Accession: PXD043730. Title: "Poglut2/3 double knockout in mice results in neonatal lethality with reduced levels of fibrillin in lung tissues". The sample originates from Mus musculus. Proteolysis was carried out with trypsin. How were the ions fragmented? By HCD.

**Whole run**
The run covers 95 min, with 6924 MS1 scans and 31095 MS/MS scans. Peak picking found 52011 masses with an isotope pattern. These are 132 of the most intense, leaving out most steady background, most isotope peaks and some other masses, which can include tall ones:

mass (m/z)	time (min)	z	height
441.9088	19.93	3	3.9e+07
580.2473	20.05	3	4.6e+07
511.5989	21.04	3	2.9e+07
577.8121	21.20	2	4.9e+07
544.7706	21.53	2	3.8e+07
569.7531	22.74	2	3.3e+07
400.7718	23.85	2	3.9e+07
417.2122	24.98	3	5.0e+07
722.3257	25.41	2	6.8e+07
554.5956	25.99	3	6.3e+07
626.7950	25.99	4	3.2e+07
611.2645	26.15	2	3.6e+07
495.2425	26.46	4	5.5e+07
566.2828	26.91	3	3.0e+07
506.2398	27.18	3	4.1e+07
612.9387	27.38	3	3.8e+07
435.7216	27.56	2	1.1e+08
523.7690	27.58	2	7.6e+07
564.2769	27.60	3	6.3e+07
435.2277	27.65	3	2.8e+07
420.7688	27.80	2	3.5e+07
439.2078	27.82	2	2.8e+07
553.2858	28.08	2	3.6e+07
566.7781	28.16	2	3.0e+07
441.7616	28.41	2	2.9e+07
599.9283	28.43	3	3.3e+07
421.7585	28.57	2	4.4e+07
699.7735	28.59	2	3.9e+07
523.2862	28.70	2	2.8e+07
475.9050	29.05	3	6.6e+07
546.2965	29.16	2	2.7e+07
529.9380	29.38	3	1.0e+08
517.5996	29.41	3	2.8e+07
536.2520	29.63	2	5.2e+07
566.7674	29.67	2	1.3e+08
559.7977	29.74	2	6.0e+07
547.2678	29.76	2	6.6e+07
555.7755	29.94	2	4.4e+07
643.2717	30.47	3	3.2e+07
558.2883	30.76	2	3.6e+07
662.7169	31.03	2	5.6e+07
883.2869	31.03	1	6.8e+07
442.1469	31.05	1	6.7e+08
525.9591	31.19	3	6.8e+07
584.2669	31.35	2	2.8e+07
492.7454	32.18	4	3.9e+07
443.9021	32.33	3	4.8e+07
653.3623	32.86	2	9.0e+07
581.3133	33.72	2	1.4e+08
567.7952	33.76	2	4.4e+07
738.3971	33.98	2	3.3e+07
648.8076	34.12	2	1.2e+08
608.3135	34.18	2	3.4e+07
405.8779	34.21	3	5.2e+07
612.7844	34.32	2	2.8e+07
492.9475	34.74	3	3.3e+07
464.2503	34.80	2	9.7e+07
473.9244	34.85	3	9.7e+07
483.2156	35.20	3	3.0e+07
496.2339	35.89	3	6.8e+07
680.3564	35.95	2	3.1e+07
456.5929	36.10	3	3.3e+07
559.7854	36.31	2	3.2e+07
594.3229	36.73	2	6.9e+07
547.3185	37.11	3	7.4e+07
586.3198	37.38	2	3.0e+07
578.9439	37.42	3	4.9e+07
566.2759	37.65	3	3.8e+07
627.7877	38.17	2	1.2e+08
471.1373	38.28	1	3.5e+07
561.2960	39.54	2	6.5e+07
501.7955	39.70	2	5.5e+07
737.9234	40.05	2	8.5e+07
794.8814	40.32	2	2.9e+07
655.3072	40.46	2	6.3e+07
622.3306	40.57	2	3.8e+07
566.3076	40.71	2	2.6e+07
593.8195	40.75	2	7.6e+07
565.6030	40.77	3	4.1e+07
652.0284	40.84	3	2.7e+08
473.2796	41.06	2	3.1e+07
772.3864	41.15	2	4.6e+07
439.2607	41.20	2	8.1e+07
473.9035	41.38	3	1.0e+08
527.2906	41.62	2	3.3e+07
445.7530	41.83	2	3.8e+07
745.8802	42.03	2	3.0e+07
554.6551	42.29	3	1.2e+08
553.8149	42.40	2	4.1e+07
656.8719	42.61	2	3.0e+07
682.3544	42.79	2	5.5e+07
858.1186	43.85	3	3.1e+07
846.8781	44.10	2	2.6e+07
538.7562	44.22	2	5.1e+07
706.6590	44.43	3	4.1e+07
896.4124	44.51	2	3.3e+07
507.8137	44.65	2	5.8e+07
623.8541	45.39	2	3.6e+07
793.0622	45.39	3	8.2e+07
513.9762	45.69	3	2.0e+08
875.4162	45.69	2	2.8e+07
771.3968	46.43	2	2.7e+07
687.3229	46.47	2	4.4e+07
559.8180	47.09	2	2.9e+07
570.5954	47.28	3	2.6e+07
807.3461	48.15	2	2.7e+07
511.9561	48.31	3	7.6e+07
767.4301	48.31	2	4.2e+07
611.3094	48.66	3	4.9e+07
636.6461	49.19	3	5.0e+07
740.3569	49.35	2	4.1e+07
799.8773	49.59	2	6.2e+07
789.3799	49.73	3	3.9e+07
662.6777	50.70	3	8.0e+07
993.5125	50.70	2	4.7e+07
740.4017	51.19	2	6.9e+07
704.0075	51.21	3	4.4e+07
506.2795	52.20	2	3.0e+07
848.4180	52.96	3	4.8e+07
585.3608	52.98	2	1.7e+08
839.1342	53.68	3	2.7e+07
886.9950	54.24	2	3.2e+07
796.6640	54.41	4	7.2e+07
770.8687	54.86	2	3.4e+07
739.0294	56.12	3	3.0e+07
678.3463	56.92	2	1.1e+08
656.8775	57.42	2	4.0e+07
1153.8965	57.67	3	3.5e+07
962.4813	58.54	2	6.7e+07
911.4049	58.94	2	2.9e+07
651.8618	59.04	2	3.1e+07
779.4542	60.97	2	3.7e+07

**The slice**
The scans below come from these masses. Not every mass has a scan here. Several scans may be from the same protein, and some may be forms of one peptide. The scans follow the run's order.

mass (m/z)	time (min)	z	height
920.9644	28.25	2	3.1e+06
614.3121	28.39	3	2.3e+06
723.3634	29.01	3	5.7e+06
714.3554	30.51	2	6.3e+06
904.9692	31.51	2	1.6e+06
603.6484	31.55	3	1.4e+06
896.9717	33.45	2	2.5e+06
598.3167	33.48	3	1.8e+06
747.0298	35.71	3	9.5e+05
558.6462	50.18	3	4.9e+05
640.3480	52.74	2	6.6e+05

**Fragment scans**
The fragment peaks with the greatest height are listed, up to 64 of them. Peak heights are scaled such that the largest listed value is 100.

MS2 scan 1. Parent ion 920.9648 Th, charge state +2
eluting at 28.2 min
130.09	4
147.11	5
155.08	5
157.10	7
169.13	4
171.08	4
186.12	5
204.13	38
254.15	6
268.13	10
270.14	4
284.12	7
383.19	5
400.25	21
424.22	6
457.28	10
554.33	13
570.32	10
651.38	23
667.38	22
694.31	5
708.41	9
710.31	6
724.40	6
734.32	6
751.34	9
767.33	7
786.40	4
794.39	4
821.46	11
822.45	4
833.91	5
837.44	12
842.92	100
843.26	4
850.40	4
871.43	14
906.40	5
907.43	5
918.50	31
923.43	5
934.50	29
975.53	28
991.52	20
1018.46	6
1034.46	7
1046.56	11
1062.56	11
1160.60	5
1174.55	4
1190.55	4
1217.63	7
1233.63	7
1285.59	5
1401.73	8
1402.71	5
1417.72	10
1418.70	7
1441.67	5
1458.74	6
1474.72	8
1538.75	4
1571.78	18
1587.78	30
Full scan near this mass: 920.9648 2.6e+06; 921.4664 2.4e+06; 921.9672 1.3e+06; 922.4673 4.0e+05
Assigned peaks:
mz,ion
842.92,y19^2
204.13,y2
1587.78,y18
934.50,y10
667.38,y7
400.25,y4
991.52,y11
871.43,y20^2
837.44,y9
1062.56,y12
1417.72,y16
268.13,internal GPP[+15.9949]
457.28,y5
570.32,y6
1474.72,y17
157.10,b2
1233.63,y14
424.22,b5
724.40,y8
254.15,b3
155.08,internal GP
186.12,y2-H2O
147.11,y1
907.43,b11
1441.67,b17
833.91,y19-H2O^2
1174.55,b14
794.39,y18^2
850.40,b10
130.09,y1-NH3
171.08,internal P[+15.9949]G
Plausible peptides: {"VGPP[+15.9949]GPSGNAGPP[+15.9949]GPP[+15.9949]GPVGK": "50%", "VGPP[+15.9949]GP[+15.9949]SGNAGPPGPP[+15.9949]GPVGK": "5%", "VGPP[+15.9949]GP[+15.9949]SGNAGPP[+15.9949]GPPGPVGK": "5%"}
Localization is not certain.

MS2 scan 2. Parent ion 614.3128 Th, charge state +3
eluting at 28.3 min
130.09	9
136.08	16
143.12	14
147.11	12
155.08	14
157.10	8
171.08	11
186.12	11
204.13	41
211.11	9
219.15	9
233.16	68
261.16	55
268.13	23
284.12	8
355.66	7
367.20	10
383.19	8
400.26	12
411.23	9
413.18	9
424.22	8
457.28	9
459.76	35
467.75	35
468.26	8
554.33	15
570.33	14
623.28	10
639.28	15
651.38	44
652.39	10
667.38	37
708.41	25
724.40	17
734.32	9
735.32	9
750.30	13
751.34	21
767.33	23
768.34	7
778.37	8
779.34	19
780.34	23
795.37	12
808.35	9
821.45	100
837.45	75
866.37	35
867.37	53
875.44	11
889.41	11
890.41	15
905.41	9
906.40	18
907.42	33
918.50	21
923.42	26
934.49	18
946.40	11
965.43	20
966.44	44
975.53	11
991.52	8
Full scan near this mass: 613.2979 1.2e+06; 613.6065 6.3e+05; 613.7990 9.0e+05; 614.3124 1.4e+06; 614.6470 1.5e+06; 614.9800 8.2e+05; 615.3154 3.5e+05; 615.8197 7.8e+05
Assigned peaks:
mz,ion
821.45,y9
204.13,y2
667.38,y7
459.76,y10^2
923.42,b11
268.13,internal GPP[+15.9949]
918.50,y10
906.40,b11-NH3
724.40,y8
570.33,y6
795.37,b9
147.11,y1
400.26,y4
975.53,y11
186.12,y2-H2O
367.20,b4
411.23,y9^2
905.41,b11-H2O
130.09,y1-NH3
457.28,y5
157.10,b2
284.12,internal P[+15.9949]GP[+15.9949]
424.22,b5
Plausible peptides: {"VGPP[+15.9949]GP[+15.9949]SGNAGPPGPP[+15.9949]GPVGK": "30%", "VGPP[+15.9949]GP[+15.9949]SGNAGPP[+15.9949]GPPGPVGK": "20%", "VGPP[+15.9949]GPSGNAGPP[+15.9949]GPP[+15.9949]GPVGK": "5%"}
Localization is not certain.

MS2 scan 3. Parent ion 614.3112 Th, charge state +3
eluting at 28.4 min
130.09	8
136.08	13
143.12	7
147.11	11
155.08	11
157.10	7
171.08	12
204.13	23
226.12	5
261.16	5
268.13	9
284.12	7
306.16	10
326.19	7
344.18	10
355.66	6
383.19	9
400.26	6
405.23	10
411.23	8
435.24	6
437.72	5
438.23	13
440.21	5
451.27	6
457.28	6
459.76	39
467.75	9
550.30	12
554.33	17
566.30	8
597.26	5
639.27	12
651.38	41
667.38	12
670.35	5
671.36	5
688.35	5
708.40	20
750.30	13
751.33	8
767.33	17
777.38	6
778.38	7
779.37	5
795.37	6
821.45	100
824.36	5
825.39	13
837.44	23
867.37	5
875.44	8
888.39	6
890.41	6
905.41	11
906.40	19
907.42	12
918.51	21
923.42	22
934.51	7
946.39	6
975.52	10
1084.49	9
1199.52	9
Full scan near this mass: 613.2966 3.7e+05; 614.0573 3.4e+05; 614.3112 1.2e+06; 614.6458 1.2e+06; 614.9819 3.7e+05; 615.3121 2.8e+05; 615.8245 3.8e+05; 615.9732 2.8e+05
Assigned peaks:
mz,ion
821.45,y9
651.38,y7
459.76,y10^2
204.13,y2
923.42,b11
918.51,y10
708.40,y8
906.40,b11-NH3
554.33,y6
171.08,internal GP[+15.9949]
155.08,internal GP
147.11,y1
905.41,b11-H2O
975.52,y11
268.13,internal P[+15.9949]GP
383.19,b4
411.23,y9^2
130.09,y1-NH3
284.12,internal GP[+15.9949]P[+15.9949]
157.10,b2
326.19,y7^2
400.26,y4
795.37,b9
457.28,y5
440.21,b5
226.12,internal AGP
Plausible peptides: {"VGP[+15.9949]P[+15.9949]GPSGNAGPP[+15.9949]GPPGPVGK": "65%", "VGPP[+15.9949]GP[+15.9949]SGNAGPP[+15.9949]GPPGPVGK": "5%"}
Localization is not certain.

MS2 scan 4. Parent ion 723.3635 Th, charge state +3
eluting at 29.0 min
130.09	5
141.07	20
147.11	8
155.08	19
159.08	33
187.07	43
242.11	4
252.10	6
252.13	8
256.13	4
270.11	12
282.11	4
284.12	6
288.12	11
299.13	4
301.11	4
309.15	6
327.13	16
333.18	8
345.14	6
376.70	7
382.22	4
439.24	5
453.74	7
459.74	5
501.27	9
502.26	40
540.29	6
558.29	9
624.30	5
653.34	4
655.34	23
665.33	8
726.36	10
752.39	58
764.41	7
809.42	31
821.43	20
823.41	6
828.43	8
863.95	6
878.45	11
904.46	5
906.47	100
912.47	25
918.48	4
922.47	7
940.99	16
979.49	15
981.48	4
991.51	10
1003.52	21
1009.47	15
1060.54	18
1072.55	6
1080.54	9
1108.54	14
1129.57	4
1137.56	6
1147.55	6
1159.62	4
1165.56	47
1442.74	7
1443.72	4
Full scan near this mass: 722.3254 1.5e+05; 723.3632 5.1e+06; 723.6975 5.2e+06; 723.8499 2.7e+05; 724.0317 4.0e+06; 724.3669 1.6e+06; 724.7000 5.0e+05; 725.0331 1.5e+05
Assigned peaks:
mz,ion
906.47,y10
752.39,y8
1165.56,b13
187.07,b2
502.26,y11^2
159.08,a2
809.42,y9
912.47,y20^2
655.34,y7
1003.52,y11
155.08,internal GP
1060.54,y12
327.13,b4-H2O
940.99,y21^2
1009.47,b11
1108.54,b12
270.11,b3-H2O
288.12,b3
991.51,y22^2
726.36,b8
1080.54,a12
501.27,y5
558.29,y6
828.43,y18^2
147.11,y1
333.18,y3
252.13,internal GPP
376.70,y8^2
453.74,y10^2
1442.74,y16
284.12,internal PGE
863.95,y19^2
345.14,b4
1137.56,a13
823.41,b9
1147.55,b13-H2O
309.15,internal GPPG
130.09,y1-NH3
256.13,internal TGP
981.48,a11
382.22,internal PAGR
1159.62,y13
Plausible peptides: {"GETGPAGRPGEVGPPGPPGPAGEK": "99%"}

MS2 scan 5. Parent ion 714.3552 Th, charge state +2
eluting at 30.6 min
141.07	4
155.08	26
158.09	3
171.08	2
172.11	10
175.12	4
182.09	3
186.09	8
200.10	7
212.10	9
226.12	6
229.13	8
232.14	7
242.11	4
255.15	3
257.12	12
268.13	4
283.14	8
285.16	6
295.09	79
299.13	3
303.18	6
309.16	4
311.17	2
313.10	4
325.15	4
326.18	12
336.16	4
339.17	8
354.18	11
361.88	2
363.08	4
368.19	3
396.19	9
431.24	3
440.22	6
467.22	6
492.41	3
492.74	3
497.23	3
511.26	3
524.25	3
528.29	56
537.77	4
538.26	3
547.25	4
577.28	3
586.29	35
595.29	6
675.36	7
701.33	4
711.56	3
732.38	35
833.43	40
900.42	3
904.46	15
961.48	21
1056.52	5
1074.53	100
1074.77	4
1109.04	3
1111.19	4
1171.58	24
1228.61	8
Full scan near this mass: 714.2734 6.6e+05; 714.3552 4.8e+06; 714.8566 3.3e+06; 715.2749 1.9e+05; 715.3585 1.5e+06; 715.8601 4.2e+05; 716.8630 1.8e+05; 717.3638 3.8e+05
Assigned peaks:
mz,ion
1074.53,y12
528.29,y6
833.43,y9
732.38,y8
586.29,y13^2
155.08,internal GP
1171.58,y13
961.48,y11
904.46,y10
326.18,a5
257.12,b4
354.18,b5
172.11,a3
1228.61,y14
229.13,a4
339.17,internal AGPP[+15.9949]
675.36,y7
232.14,y2
200.10,b3
303.18,y3
595.29,b8
467.22,b6
226.12,internal AGP
440.22,internal PP[+15.9949]GAT
1056.52,y12-H2O
242.11,internal P[+15.9949]GA
325.15,internal GPP[+15.9949]G
268.13,internal GPP[+15.9949]
537.77,y12^2
175.12,y1
336.16,b5-H2O
577.28,b8-H2O
431.24,y5
900.42,b11
511.26,y6-NH3
182.09,b3-H2O
158.09,y1-NH3
524.25,b7
171.08,internal P[+15.9949]G
Plausible peptides: {"GAAGPP[+15.9949]GATGFPGAAGR": "90%"}

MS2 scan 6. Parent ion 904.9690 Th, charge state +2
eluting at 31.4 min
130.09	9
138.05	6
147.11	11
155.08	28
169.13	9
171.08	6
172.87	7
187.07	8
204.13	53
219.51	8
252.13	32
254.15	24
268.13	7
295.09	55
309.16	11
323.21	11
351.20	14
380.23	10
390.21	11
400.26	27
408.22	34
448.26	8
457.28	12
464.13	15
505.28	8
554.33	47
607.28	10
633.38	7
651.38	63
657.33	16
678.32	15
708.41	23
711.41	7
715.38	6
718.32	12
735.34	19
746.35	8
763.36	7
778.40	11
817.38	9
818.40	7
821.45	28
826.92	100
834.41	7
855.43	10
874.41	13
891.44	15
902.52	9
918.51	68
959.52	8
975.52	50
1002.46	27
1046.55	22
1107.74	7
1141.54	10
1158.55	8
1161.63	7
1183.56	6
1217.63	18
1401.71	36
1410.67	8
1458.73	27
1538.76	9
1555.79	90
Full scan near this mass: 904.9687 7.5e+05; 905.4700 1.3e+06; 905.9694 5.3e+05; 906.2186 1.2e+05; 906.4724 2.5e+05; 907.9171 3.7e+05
Assigned peaks:
mz,ion
826.92,y19^2
1555.79,y18
918.51,y10
651.38,y7
204.13,y2
975.52,y11
554.33,y6
1401.71,y16
408.22,b5
252.13,internal GPP
155.08,internal GP
821.45,y9
1458.73,y17
400.26,y4
254.15,b3
708.41,y8
1046.55,y12
1217.63,y14
891.44,b11
351.20,b4
874.41,b11-NH3
457.28,y5
323.21,a4
390.21,b5-H2O
309.16,internal GPPG
778.40,y18^2
147.11,y1
855.43,y20^2
1141.54,b14-NH3
380.23,a5
130.09,y1-NH3
1538.76,y18-NH3
817.38,b10-NH3
448.26,internal PPGPV
746.35,b9-NH3
1158.55,b14
505.28,b6
763.36,b9
834.41,b10
268.13,internal GPP[+15.9949]
171.08,internal P[+15.9949]G
Plausible peptides: {"VGPPGPSGNAGPP[+15.9949]GPPGPVGK": "90%"}

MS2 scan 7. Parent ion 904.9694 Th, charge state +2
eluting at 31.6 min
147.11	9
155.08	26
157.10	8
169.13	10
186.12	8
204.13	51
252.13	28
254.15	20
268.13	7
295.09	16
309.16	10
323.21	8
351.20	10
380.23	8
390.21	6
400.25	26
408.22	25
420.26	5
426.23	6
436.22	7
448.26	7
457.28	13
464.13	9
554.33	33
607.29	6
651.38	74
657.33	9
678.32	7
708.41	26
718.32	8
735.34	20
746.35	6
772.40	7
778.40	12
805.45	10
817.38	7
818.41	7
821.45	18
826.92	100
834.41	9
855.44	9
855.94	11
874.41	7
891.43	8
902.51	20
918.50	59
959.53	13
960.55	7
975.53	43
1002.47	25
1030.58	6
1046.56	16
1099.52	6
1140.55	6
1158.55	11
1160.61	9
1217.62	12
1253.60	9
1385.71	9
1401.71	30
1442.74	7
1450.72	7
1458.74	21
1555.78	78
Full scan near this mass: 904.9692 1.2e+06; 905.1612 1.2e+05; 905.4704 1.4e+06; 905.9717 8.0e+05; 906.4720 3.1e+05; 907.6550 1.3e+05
Same precursor as scan 6 and at about the same time. The peaks in common include scan 6's y12, y14, y16, y17, y18, y18^2, y19^2 and y20^2.
Assigned peaks:
mz,ion
826.92,y19^2
1555.78,y18
651.38,y7
918.50,y10
204.13,y2
975.53,y11
554.33,y6
1401.71,y16
252.13,internal GPP
155.08,internal GP
708.41,y8
400.25,y4
408.22,b5
1458.74,y17
254.15,b3
821.45,y9
1046.56,y12
457.28,y5
1217.62,y14
778.40,y18^2
855.94,y20^2 M+1
1158.55,b14
309.16,internal GPPG
351.20,b4
1160.61,y13
147.11,y1
855.44,y20^2
834.41,b10
323.21,a4
891.43,b11
380.23,a5
186.12,y2-H2O
157.10,b2
448.26,internal PPGPV
268.13,internal GPP[+15.9949]
817.38,b10-NH3
874.41,b11-NH3
436.22,internal PPGPS
818.41,y19-NH3^2
390.21,b5-H2O
746.35,b9-NH3
1140.55,b14-H2O
Plausible peptides: {"VGPPGPSGNAGPP[+15.9949]GPPGPVGK": "70%"}

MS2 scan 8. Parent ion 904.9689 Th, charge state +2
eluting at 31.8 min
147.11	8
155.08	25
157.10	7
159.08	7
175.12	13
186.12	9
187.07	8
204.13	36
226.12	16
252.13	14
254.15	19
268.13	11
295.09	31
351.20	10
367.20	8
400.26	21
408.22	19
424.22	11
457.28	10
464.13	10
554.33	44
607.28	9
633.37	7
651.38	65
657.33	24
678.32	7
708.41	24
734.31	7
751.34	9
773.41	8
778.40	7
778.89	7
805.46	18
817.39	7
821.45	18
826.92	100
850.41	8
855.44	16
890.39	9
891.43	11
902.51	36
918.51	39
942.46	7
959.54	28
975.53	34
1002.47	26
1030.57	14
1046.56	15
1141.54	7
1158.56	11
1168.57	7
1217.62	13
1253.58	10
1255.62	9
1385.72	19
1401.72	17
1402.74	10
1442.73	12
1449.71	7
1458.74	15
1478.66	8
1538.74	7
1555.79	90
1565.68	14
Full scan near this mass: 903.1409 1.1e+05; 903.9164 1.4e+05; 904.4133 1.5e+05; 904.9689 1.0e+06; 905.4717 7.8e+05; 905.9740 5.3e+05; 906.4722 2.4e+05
The same precursor as scan 6 and at about the same time. The peaks in common include that scan's y12, y14, y16, y17, y18, y18^2, y19^2 and y20^2.
Assigned peaks:
mz,ion
826.92,y19^2
1555.79,y18
651.38,y7
554.33,y6
918.51,y10
204.13,y2
975.53,y11
155.08,internal GP
708.41,y8
400.26,y4
254.15,b3
408.22,b5
821.45,y9
1401.72,y16
855.44,y20^2
226.12,internal AGP
1458.74,y17
1046.56,y12
252.13,internal GPP
1217.62,y14
268.13,internal GPP[+15.9949]
1158.56,b14
891.43,b11
457.28,y5
351.20,b4
1255.62,b15
186.12,y2-H2O
147.11,y1
817.39,b10-NH3
778.40,y18^2
1141.54,b14-NH3
1538.74,y18-NH3
157.10,b2
Plausible peptides: {"VGPPGPSGNAGPP[+15.9949]GPPGPVGK": "70%", "VGPPGPSGNAGP[+15.9949]PGPPGPVGK": "5%"}
Localization is not certain.

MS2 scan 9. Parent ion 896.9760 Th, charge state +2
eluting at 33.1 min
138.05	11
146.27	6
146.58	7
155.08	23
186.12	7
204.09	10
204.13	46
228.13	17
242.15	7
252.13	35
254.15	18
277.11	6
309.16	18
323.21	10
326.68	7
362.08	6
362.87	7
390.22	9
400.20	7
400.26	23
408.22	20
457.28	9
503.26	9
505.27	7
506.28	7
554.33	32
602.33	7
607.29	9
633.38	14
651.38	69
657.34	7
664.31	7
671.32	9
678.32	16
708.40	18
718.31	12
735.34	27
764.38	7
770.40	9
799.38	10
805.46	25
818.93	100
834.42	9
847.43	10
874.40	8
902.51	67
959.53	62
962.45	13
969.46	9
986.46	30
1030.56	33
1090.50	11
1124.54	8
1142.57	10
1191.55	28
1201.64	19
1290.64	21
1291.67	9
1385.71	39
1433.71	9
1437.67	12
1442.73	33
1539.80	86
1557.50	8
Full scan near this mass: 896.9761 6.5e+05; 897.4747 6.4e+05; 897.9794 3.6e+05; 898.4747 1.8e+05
Against scan 6, this peptide measures about 15.99 Da lighter. Recurring here: scan 6's b5, b10, y2, y4, y5, y6, y7 and y8. Shifted by that mass: scan 6's b14 to 1142.57, y9 to 805.46, y10 to 902.51, y11 to 959.53, y12 to 1030.56.
Assigned peaks:
mz,ion
818.93,y19^2
1539.80,y18
651.38,y7
902.51,y10
959.53,y11
204.13,y2
1385.71,y16
252.13,internal GPP
1030.56,y12
1442.73,y17
554.33,y6
805.46,y9
155.08,internal GP
400.26,y4
408.22,b5
1201.64,y14
309.16,internal GPPG
254.15,b3
708.40,y8
1142.57,b14
847.43,y20^2
770.40,y18^2
503.26,internal PPGPPG
834.42,b10
390.22,b5-H2O
457.28,y5
874.40,b11-NH3
1124.54,b14-H2O
186.12,y2-H2O
Plausible peptides: {"VGPPGPSGNAGPPGPPGPVGK": "90%"}

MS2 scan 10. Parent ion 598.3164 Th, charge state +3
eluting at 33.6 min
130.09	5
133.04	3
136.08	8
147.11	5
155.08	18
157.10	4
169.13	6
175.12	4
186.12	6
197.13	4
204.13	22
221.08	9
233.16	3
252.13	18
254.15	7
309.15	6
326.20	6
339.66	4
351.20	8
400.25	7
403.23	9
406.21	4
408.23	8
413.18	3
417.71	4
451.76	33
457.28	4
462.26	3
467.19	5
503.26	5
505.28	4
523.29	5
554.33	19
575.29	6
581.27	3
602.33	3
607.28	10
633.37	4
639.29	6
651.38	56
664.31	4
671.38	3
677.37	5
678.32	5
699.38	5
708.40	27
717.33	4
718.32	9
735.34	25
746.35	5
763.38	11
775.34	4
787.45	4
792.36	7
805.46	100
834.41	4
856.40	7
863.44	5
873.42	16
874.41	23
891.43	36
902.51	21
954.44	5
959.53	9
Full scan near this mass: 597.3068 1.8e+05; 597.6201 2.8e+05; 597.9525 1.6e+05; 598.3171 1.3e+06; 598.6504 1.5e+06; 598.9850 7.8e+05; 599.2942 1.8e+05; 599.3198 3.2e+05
Same neutral mass as scan 9, at another charge and at about the same time. The peaks in common include that scan's y4, y5, y6, y7, y8, y9, y10 and y11.
Assigned peaks:
mz,ion
805.46,y9
651.38,y7
891.43,b11
451.76,y10^2
708.40,y8
874.41,b11-NH3
204.13,y2
902.51,y10
554.33,y6
252.13,internal GPP
155.08,internal GP
873.42,b11-H2O
763.38,b9
959.53,y11
403.23,y9^2
351.20,b4
408.23,b5
400.25,y4
254.15,b3
309.15,internal GPPG
186.12,y2-H2O
169.13,internal PV-CO
326.20,y7^2
130.09,y1-NH3
147.11,y1
503.26,internal PPGPPG
863.44,a11
746.35,b9-NH3
505.28,b6
457.28,y5
834.41,b10
157.10,b2
406.21,internal PGPPG
197.13,internal PV
Plausible peptides: {"VGPPGPSGNAGPPGPPGPVGK": "99%"}

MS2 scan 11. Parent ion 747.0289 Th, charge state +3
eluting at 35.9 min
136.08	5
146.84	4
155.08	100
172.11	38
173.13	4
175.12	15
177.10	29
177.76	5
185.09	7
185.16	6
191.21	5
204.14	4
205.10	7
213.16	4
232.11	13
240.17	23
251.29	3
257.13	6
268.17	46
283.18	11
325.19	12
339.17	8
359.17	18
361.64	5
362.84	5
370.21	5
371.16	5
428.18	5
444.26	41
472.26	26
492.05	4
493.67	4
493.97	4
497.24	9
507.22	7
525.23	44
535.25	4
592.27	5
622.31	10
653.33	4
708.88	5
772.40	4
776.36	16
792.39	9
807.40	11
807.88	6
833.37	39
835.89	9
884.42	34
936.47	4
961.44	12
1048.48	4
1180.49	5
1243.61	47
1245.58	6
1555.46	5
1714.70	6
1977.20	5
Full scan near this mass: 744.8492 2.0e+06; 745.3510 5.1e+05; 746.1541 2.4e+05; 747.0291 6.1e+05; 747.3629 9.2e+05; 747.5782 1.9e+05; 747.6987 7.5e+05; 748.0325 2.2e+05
Assigned peaks:
mz,ion
1243.61,y13
268.17,internal PGL
525.23,internal PGPSGE
444.26,a5
833.37,y9
884.42,y19^2
177.10,a2
472.26,b5
359.17,b4
776.36,y8
175.12,y1
325.19,internal GLPG
961.44,y10
283.18,internal PGK
622.31,y13^2
792.39,b9-H2O
835.89,y18^2
339.17,internal PGPS
205.10,b2
371.16,internal PSGE
592.27,y6
535.25,y5
Plausible peptides: {"GFPGLPGPSGEPGKQGPSGSSGER": "90%"}

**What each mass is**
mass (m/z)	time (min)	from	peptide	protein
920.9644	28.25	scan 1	VGPP[+15.9949]GPSGNAGPP[+15.9949]GPP[+15.9949]GPVGK (only a guess)	Col1a1, if the peptide is right
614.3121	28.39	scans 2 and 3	VGP[+15.9949]P[+15.9949]GPSGNAGPP[+15.9949]GPPGPVGK (uncertain)	Col1a1, if the peptide is right
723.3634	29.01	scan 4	GETGPAGRPGEVGPPGPPGPAGEK	Col1a1
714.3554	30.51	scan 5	GAAGPP[+15.9949]GATGFPGAAGR	Col1a1
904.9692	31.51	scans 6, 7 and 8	VGPPGPSGNAGPP[+15.9949]GPPGPVGK	Col1a1
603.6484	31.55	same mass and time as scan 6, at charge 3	VGPPGPSGNAGPP[+15.9949]GPPGPVGK	Col1a1
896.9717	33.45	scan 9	VGPPGPSGNAGPPGPPGPVGK	Col1a1
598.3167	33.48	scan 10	VGPPGPSGNAGPPGPPGPVGK	Col1a1
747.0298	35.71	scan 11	GFPGLPGPSGEPGKQGPSGSSGER	Col1a1
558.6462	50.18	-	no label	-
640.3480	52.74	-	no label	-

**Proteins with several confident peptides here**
- Scans 4, 5, 6, 9, 10 and 11: 4 peptides of Collagen alpha-1(I) chain (Col1a1, P11087). These scans cover residues 855-892, 900-923 and 960-983 of its 1453 residues. Scans 1, 2, 3, 7 and 8 may belong here too.